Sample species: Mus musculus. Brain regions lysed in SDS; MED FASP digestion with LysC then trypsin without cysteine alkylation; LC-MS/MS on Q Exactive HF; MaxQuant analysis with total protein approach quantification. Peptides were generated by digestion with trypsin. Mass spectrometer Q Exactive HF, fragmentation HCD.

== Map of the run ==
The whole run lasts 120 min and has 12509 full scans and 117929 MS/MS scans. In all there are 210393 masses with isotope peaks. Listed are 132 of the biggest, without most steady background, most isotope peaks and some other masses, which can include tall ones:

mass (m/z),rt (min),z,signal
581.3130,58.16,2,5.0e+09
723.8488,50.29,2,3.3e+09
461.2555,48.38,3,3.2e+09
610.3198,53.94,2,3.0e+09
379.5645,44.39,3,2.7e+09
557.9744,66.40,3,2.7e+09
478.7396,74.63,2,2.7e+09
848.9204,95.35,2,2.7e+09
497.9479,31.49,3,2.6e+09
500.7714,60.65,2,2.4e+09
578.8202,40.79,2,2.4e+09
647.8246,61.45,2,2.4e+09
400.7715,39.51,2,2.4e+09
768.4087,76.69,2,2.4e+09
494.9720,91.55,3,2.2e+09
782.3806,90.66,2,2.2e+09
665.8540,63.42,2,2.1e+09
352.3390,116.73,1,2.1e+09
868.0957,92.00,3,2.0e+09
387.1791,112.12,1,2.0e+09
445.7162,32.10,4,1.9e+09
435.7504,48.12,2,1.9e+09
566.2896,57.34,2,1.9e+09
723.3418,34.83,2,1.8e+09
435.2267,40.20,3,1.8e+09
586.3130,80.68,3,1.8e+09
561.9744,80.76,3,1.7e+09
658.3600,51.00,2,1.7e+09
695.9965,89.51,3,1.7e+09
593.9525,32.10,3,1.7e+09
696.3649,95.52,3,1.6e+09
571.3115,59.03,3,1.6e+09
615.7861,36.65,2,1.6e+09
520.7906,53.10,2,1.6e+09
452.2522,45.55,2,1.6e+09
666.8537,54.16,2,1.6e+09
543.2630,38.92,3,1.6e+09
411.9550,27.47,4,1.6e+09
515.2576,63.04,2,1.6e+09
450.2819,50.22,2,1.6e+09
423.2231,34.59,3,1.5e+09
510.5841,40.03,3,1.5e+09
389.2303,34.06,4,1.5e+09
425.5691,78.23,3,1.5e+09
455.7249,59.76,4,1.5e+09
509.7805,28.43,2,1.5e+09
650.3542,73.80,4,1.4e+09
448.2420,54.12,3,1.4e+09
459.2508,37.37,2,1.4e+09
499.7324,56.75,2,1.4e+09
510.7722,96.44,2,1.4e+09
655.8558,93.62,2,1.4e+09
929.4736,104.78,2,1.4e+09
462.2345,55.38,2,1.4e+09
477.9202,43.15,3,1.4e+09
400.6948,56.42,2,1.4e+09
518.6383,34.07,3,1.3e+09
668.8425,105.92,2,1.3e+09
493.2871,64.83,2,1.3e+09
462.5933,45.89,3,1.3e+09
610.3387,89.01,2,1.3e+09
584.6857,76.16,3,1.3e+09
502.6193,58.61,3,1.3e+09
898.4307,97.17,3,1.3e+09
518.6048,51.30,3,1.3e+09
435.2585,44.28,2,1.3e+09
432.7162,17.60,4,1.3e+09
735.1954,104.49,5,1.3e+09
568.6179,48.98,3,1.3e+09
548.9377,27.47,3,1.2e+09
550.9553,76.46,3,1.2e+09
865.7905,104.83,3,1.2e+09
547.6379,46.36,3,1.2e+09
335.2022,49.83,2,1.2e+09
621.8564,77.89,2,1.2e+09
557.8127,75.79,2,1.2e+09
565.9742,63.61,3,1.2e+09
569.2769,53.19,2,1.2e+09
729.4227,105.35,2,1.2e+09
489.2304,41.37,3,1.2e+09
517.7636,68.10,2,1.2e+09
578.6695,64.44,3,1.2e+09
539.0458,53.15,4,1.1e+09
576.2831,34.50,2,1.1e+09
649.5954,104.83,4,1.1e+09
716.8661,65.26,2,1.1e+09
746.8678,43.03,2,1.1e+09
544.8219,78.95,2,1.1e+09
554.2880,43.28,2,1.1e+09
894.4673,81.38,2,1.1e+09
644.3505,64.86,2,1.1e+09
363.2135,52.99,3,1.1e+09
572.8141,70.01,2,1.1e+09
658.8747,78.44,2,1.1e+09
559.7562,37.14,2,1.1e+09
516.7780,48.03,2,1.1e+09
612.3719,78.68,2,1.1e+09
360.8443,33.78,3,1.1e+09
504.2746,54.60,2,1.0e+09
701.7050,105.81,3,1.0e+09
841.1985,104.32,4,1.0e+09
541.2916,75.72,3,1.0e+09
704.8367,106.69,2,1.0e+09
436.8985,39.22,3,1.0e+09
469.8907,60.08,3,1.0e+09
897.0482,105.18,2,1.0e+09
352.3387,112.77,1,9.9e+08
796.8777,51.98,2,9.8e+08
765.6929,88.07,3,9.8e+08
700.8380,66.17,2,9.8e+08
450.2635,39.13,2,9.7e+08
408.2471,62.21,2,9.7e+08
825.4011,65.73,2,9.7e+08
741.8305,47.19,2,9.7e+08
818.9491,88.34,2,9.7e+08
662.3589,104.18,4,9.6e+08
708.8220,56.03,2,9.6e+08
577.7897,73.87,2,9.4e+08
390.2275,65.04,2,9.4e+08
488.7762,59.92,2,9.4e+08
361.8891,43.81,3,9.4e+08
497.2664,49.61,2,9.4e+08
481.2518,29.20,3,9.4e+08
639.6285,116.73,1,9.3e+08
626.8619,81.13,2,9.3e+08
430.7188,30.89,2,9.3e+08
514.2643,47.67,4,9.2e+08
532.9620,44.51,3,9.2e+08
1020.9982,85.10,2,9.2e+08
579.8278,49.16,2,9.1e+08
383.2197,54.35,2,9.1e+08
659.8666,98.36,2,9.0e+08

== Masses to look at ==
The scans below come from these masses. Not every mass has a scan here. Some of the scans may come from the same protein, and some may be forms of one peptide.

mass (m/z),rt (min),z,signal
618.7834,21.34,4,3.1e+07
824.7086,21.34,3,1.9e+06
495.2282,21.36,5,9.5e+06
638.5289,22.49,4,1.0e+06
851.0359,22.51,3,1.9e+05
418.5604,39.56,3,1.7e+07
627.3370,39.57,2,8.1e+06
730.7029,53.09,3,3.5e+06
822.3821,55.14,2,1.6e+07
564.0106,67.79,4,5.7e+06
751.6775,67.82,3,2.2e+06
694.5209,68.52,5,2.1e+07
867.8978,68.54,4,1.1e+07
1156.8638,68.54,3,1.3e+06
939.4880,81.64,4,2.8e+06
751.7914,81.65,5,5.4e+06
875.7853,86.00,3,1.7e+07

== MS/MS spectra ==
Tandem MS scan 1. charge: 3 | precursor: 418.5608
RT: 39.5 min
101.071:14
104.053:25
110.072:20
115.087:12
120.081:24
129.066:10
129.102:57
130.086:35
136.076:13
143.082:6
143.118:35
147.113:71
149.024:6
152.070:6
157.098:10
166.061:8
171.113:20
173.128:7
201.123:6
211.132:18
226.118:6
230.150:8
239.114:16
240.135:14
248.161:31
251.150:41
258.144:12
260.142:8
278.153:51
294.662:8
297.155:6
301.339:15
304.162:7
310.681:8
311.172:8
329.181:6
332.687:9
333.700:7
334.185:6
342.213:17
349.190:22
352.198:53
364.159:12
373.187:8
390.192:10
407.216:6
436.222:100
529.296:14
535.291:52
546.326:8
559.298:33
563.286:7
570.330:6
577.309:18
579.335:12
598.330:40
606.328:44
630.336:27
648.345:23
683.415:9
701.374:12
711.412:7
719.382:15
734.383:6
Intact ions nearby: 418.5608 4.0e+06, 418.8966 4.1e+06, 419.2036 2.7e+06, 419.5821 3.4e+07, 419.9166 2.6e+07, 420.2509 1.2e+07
Best candidate: IHTPAGAAVSAMK
Reliability: 99%
Protein: Alpha-adducin (Add1, Q9QYC0)
Peaks accounted for:
436.22: y4
147.11: y1
129.10: y1-H2O
352.20: b3
535.29: y5
278.15: y2
606.33: y6
251.15: b2
143.12: int. AV-CO
130.09: y1-NH3
559.30: b6-H2O
630.34: b7-H2O
104.05: immonium M
648.35: b7
349.19: y3
110.07: immonium H
171.11: int. AV
577.31: b6
239.11: int. HT
719.38: b8
101.07: int. AG-CO
240.14: int. AVS-H2O
258.14: int. AVS
701.37: b8-H2O
115.09: int. AA-CO
129.07: int. AG
294.66: y6-H2O²⁺
260.14: y2-H2O
329.18: int. AAVS
334.19: b3-H2O
297.16: int. PAGA
734.38: y8
226.12: int. PAG
143.08: int. AA

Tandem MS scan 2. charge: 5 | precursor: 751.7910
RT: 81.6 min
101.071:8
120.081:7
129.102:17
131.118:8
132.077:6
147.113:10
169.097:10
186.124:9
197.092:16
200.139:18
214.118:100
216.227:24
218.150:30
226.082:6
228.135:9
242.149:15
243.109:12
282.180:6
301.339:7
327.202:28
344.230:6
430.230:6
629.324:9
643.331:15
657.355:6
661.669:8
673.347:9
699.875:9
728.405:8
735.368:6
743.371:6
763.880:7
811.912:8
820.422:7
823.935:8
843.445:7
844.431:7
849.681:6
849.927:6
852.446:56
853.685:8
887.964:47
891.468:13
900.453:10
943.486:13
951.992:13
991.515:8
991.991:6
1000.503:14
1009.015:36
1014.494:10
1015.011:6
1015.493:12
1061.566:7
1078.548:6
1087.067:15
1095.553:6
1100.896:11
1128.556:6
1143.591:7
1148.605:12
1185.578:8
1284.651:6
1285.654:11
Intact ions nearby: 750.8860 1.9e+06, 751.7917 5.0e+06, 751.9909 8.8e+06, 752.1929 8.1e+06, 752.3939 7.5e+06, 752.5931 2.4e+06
Best candidate: VNLQGDIVDRGSTNLGVNQAGFTLHSAVYAARPDAK
Reliability: 99%
Protein: Alpha-adducin (Add1, Q9QYC0)
Peaks accounted for:
214.12: b2
852.45: y16²⁺
887.96: y17²⁺
1009.02: y19²⁺
218.15: y2
327.20: b3
200.14: y2-H2O
129.10: y1-H2O
197.09: b2-NH3
242.15: int. LQ
1087.07: y21²⁺
643.33: y12²⁺
1000.50: y19-NH3²⁺
951.99: y18²⁺
943.49: y18-NH3²⁺
891.47: y8
243.11: int. NQ
1148.61: y11
1285.65: y12
1100.90: y32³⁺
147.11: y1
186.12: a2
228.14: int. NL
699.88: y13²⁺
728.41: y7
823.94: y15²⁺
811.91: b16-NH3²⁺
101.07: immonium Q
1061.57: y10
820.42: b16²⁺
120.08: immonium F
843.45: y16-H2O²⁺
1143.59: y22²⁺
735.37: b14²⁺
430.23: y4
1078.55: y21-NH3²⁺

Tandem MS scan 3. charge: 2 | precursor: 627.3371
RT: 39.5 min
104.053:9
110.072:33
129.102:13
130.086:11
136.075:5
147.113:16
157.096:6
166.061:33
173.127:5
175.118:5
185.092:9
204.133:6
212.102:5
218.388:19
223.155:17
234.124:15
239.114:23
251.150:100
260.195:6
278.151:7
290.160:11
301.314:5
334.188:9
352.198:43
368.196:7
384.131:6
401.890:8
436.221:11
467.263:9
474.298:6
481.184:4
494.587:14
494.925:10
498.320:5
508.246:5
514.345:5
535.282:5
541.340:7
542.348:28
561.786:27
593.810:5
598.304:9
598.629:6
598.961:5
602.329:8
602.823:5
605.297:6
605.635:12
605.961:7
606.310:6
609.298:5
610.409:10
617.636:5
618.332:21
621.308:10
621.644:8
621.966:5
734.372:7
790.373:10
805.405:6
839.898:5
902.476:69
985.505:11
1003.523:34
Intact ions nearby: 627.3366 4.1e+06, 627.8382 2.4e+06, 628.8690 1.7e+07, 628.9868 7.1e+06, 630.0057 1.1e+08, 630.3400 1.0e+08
The same neutral mass as scan 1, in a different charge state and at about the same time. Shared peaks include scan 1's b2, b3, y1, y2 and y4.
Best candidate: IHTPAGAAVSAMK
Reliability: 99%
Protein: Alpha-adducin (Add1, Q9QYC0)
Peaks accounted for:
251.15: b2
902.48: y10
352.20: b3
1003.52: y11
110.07: immonium H
561.79: y12-H2O²⁺
239.11: int. HT
618.33: precursor-H2O²⁺
223.16: a2
147.11: y1
129.10: y1-H2O
436.22: y4
985.51: y11-H2O
130.09: y1-NH3
104.05: immonium M
334.19: b3-H2O
467.26: int. PAGAAV
368.20: int. PAGAA
278.15: y2

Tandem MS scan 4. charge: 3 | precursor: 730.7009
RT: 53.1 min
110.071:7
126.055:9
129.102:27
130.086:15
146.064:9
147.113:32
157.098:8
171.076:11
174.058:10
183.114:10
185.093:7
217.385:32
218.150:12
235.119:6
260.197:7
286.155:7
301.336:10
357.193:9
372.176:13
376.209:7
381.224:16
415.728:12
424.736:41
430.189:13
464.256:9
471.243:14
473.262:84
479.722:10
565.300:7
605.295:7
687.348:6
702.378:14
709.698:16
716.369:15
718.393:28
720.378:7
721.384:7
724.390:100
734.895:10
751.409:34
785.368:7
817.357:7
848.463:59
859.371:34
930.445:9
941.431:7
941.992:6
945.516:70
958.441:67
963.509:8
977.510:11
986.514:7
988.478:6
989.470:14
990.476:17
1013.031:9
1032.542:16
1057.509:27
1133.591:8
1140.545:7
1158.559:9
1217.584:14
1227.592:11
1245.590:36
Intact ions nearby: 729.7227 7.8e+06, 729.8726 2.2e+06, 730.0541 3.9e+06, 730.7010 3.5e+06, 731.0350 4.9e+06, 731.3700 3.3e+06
Best candidate: (ac)-MNGDTRAAVVTSPPPTTAPHK
Reliability: 99%
Protein: Alpha-adducin (Add1, Q9QYC0)
Peaks accounted for:
473.26: y9²⁺
945.52: y9
958.44: b9
848.46: y8
424.74: y8²⁺
1245.59: b12
859.37: b8
751.41: y7
147.11: y1
129.10: y1-H2O
1057.51: b10
381.22: y3
1032.54: y10
130.09: y1-NH3
430.19: b8²⁺
415.73: y8-H2O²⁺
479.72: b9²⁺
174.06: b1
464.26: y9-H2O²⁺
146.06: a1
930.45: a9
1158.56: b11
1133.59: y11
157.10: int. SP-CO
185.09: int. SP
110.07: immonium H
376.21: y7²⁺
1140.55: b11-H2O
565.30: int. PPPTTA
235.12: int. PH

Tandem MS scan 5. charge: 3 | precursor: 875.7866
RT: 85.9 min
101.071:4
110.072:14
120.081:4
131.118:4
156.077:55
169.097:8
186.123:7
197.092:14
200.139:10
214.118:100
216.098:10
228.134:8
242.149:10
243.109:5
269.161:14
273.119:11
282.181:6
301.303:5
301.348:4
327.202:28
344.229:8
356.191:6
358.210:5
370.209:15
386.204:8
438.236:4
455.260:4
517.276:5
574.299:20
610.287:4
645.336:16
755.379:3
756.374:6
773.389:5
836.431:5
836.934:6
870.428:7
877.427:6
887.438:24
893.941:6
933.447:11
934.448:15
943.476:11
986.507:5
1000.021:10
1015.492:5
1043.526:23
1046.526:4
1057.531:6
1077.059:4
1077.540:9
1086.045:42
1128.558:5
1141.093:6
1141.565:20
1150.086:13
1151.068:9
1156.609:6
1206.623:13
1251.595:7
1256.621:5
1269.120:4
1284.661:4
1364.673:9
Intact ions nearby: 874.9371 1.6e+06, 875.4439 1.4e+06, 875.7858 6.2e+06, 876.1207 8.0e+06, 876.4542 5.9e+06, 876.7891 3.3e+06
Relative to scan 2, the neutral mass is about 1129.58 Da lighter. Shared peaks include that scan's b2 and b3. Moved by the same mass: that scan's y12 to 156.08 (y1 here).
Best candidate: VNLQGDIVDRGSTNLGVNQAGFTLH
Reliability: 99%
Protein: Alpha-adducin (Add1, Q9QYC0)
Peaks accounted for:
214.12: b2
156.08: y1
1086.05: y21²⁺
327.20: b3
887.44: y8
1043.53: y10
1141.57: y22-NH3²⁺
574.30: y5
645.34: y6
370.21: y3
110.07: immonium H
269.16: y2
197.09: b2-NH3
1206.62: y23²⁺
943.48: y18²⁺
200.14: int. NL-CO
242.15: int. LQ
216.10: int. TN
1000.02: y19²⁺
1077.54: y21-NH3²⁺
386.20: int. TNLG
228.13: int. NL
186.12: a2
756.37: y7-NH3
356.19: int. NLQ
836.93: y16²⁺ isotope
893.94: y17²⁺
1156.61: y11
1057.53: y20²⁺
986.51: y9
517.28: y4
773.39: y7
243.11: int. NQ
836.43: y16²⁺
101.07: immonium Q
455.26: b4
438.24: b4-NH3
1046.53: b21-NH3²⁺
610.29: b6-NH3
120.08: immonium F
755.38: y7-H2O

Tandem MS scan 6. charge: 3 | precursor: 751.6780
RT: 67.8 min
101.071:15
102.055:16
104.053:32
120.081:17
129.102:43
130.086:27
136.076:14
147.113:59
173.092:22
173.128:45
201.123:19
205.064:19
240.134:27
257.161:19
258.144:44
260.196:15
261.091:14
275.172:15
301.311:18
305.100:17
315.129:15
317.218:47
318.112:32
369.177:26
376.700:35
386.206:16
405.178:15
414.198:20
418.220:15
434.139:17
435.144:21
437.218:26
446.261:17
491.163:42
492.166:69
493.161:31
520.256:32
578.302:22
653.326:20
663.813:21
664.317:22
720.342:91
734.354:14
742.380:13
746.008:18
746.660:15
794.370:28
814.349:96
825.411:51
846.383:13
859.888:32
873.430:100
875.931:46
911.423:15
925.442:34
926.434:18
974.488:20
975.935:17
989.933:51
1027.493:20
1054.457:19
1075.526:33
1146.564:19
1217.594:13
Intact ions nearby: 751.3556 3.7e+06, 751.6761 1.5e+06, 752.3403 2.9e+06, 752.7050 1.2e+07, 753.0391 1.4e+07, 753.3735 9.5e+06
Best candidate: ERNMAPDLRQDFNMMEQK
Reliability: 90%
Protein: Alpha-adducin (Add1, Q9QYC0)
Peaks accounted for:
814.35: b7
720.34: y11²⁺
147.11: y1
989.93: b16²⁺
258.14: y2-NH3
129.10: y1-H2O
104.05: immonium M
859.89: b14²⁺
794.37: b13²⁺
130.09: y1-NH3
664.32: b11²⁺ isotope
663.81: b11²⁺
257.16: y2-H2O
746.01: precursor-NH3³⁺
975.94: y16-NH3²⁺
120.08: immonium F
386.21: y3-H2O
102.06: a1
101.07: immonium Q
275.17: y2

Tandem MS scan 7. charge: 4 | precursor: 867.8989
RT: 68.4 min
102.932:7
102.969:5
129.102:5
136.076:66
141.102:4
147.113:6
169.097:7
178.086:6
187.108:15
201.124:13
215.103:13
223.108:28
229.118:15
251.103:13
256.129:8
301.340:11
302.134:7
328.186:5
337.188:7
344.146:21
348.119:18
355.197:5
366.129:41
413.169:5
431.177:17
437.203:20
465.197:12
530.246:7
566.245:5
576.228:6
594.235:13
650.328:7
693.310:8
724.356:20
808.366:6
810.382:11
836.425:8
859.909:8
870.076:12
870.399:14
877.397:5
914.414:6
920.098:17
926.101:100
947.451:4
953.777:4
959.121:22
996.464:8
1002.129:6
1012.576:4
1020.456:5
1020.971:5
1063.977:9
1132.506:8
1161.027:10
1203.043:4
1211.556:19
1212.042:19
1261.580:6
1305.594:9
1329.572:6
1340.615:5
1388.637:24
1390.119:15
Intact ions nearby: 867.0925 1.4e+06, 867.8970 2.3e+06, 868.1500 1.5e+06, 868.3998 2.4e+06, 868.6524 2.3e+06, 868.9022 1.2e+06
Best candidate: YSDVEVPASVTGHSFASDGDSGTCSPLRHSFQK
Reliability: 90%
Protein: Alpha-adducin (Add1, Q9QYC0)
Peaks accounted for:
926.10: y27³⁺
136.08: immonium Y
366.13: b3
223.11: a2
1388.64: y27²⁺
959.12: y28³⁺
344.15: int. DVE
724.36: y13²⁺
437.20: a4
1211.56: y23²⁺
348.12: b3-H2O
431.18: int. SDVE
187.11: int. SV
229.12: int. VE
201.12: int. VT
215.10: int. DV
251.10: b2
594.24: b5
870.08: y25³⁺
465.20: b4
810.38: y15²⁺
1161.03: y22²⁺
1063.98: y20²⁺
256.13: int. PAS
1132.51: y21²⁺
693.31: b6
302.13: int. SDV
169.10: int. PA
576.23: b5-H2O
1002.13: y29³⁺
147.11: y1
1020.46: y19²⁺
129.10: y1-H2O
328.19: int. VEV
355.20: int. VPAS
566.25: a5
141.10: int. PA-CO
1203.04: y23-NH3²⁺
1012.58: y8

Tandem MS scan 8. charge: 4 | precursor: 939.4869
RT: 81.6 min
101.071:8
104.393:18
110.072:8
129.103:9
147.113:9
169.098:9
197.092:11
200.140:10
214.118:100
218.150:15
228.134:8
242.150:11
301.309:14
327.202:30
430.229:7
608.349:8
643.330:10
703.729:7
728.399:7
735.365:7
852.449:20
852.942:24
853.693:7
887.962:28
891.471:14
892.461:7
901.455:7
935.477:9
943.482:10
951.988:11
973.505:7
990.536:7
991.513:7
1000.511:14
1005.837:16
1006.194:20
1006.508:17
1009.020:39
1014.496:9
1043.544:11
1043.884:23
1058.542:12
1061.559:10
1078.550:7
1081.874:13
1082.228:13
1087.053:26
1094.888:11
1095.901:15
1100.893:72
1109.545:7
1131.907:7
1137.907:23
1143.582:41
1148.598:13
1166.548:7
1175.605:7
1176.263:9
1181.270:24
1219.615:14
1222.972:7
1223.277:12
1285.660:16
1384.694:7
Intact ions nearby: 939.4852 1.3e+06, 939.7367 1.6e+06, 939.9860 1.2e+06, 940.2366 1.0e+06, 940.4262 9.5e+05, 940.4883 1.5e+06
The same neutral mass as scan 2, in a different charge state and at about the same time. Recurring here: scan 2's y12²⁺, y16²⁺, y17²⁺, y18²⁺, y19²⁺, y21²⁺, y22²⁺ and y32³⁺.
Best candidate: VNLQGDIVDRGSTNLGVNQAGFTLHSAVYAARPDAK
Reliability: 99%
Protein: Alpha-adducin (Add1, Q9QYC0)
Peaks accounted for:
214.12: b2
1100.89: y32³⁺
1143.58: y22²⁺
1009.02: y19²⁺
327.20: b3
887.96: y17²⁺
1087.05: y21²⁺
1181.27: y34³⁺
1043.88: y30³⁺ isotope
852.45: y16²⁺
1005.84: y29³⁺
1285.66: y12
218.15: y2
891.47: y8
1000.51: y19-NH3²⁺
1081.87: y31³⁺
1148.60: y11
1058.54: y20²⁺
197.09: b2-NH3
242.15: int. LQ
951.99: y18²⁺
1043.54: y30³⁺
643.33: y12²⁺
1061.56: y10
200.14: y2-H2O
943.48: y18-NH3²⁺
129.10: y1-H2O
147.11: y1
101.07: immonium Q
228.13: int. NL
110.07: immonium H
973.51: y9-NH3
1078.55: y21-NH3²⁺
990.54: y9
430.23: y4
728.40: y7
735.37: b14²⁺

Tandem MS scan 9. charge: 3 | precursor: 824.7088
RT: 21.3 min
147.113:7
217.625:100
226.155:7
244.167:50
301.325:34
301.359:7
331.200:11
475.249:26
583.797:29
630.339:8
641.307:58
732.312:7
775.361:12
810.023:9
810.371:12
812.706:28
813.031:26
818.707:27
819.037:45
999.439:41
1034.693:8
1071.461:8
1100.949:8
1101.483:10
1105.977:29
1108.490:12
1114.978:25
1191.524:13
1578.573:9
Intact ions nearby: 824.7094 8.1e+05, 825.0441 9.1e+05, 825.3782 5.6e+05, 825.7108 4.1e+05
Best candidate: TRWLHSGRGDDASEEGQN(deam)GSSPK
Reliability: 90%
Protein: Alpha-adducin (Add1, Q9QYC0)
Peaks accounted for:
641.31: b11²⁺
244.17: y2
819.04: precursor-NH3³⁺
999.44: b18²⁺
1105.98: b21-H2O²⁺
583.80: b10²⁺
818.71: precursor-H2O³⁺
475.25: y5
1114.98: b21²⁺
1191.52: y12
775.36: y8
331.20: y3
1071.46: b20²⁺
147.11: y1
226.16: y2-H2O

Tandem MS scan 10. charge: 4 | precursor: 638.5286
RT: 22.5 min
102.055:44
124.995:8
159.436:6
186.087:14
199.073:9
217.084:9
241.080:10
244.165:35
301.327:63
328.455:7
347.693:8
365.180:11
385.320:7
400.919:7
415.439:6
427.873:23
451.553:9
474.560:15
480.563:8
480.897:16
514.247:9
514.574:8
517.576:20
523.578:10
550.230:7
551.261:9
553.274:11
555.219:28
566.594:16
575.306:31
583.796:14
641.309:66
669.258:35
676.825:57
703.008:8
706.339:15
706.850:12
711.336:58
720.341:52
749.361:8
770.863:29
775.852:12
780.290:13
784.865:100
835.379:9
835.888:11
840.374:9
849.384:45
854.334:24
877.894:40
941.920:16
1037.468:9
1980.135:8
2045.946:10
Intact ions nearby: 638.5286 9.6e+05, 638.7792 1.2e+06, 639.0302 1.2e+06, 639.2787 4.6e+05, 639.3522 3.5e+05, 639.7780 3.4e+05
Relative to scan 9, the neutral mass is about 78.98 Da heavier. Recurring here: that scan's b10²⁺, b11²⁺ and y2. Moved by the same mass: scan 9's y8 to 854.33.
Best candidate: TRWLHSGRGDDASEEGQNGSS(ph)PK
Reliability: 90%
Also possible: TRWLHSGRGDDASEEGQNGS(ph)SPK (10%)
The peaks do not settle the modification site.
Protein: Alpha-adducin (Add1, Q9QYC0)
Peaks accounted for (first sequence):
784.87: b14²⁺
641.31: b11²⁺
711.34: b13-H2O²⁺
676.83: b12²⁺
720.34: b13²⁺
849.38: b15²⁺
102.06: immonium E
877.89: b16²⁺
244.17: y2
669.26: y6
555.22: y5
854.33: y8
427.87: b11³⁺
941.92: b17²⁺
566.59: b15³⁺
186.09: int. GQ
583.80: b10²⁺
780.29: y7-NH3
775.85: b14-H2O²⁺
523.58: b14³⁺
451.55: b12³⁺
199.07: int. SE-H2O
840.37: b15-H2O²⁺
217.08: int. SE
347.69: b5²⁺
480.56: b13³⁺

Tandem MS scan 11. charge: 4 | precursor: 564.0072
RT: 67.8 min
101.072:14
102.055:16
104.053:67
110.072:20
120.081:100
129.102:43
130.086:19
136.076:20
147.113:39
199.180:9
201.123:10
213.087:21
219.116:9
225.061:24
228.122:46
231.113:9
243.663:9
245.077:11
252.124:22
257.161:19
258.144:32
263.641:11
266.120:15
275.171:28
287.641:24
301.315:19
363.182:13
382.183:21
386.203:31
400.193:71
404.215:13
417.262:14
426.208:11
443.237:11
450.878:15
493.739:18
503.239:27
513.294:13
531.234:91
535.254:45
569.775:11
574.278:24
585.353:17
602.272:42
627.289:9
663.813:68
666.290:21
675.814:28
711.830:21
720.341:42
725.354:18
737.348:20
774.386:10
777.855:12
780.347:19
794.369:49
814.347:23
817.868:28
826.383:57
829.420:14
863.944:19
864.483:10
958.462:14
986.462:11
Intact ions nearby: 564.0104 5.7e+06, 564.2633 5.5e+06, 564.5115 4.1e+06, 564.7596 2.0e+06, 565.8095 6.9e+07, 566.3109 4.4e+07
Same neutral mass as scan 6, at another charge and at about the same time. Shared peaks include that scan's b7, b11²⁺, b13²⁺, y1, y2 and y11²⁺.
Best candidate: ERNMAPDLRQDFNMMEQK
Reliability: 90%
Protein: Alpha-adducin (Add1, Q9QYC0)
Peaks accounted for:
120.08: immonium F
531.23: b4
400.19: b3
663.81: b11²⁺
104.05: immonium M
826.38: y13²⁺
794.37: b13²⁺
535.25: y4
129.10: y1-H2O
602.27: b5
720.34: y11²⁺
147.11: y1
258.14: y2-NH3
386.20: y3-H2O
275.17: y2
817.87: y13-NH3²⁺
503.24: a4
574.28: a5
814.35: b7
213.09: int. PD
666.29: y5
711.83: y11-NH3²⁺
382.18: b3-H2O
737.35: b12²⁺
130.09: y1-NH3
257.16: y2-H2O
725.35: int. PDLRQD
102.06: a1
266.12: b4²⁺
101.07: immonium Q
404.22: y3
777.86: y12²⁺

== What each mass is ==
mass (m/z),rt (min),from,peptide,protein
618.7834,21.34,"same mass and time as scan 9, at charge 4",TRWLHSGRGDDASEEGQN(deam)GSSPK,Add1
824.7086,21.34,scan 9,TRWLHSGRGDDASEEGQN(deam)GSSPK,Add1
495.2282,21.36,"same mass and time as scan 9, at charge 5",TRWLHSGRGDDASEEGQN(deam)GSSPK,Add1
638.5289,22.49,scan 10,TRWLHSGRGDDASEEGQNGSS(ph)PK (site uncertain),Add1
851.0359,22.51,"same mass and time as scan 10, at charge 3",TRWLHSGRGDDASEEGQNGSS(ph)PK (site uncertain),Add1
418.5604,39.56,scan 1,IHTPAGAAVSAMK,Add1
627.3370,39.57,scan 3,IHTPAGAAVSAMK,Add1
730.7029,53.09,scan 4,(ac)-MNGDTRAAVVTSPPPTTAPHK,Add1
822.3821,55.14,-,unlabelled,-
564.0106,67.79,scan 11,ERNMAPDLRQDFNMMEQK,Add1
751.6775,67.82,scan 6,ERNMAPDLRQDFNMMEQK,Add1
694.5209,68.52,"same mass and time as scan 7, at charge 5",YSDVEVPASVTGHSFASDGDSGTCSPLRHSFQK,Add1
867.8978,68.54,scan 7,YSDVEVPASVTGHSFASDGDSGTCSPLRHSFQK,Add1
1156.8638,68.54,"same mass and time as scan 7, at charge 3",YSDVEVPASVTGHSFASDGDSGTCSPLRHSFQK,Add1
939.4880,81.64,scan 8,VNLQGDIVDRGSTNLGVNQAGFTLHSAVYAARPDAK,Add1
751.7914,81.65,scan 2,VNLQGDIVDRGSTNLGVNQAGFTLHSAVYAARPDAK,Add1
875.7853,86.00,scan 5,VNLQGDIVDRGSTNLGVNQAGFTLH,Add1

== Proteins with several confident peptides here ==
- Scans 1, 2, 3, 4, 5, 6, 7, 8, 9, 10 and 11: 7 peptides of Alpha-adducin (Add1, Q9QYC0). These scans cover residues 1-21, 38-55, 200-235, 240-252, 407-439 and 445-467 of its 735 residues.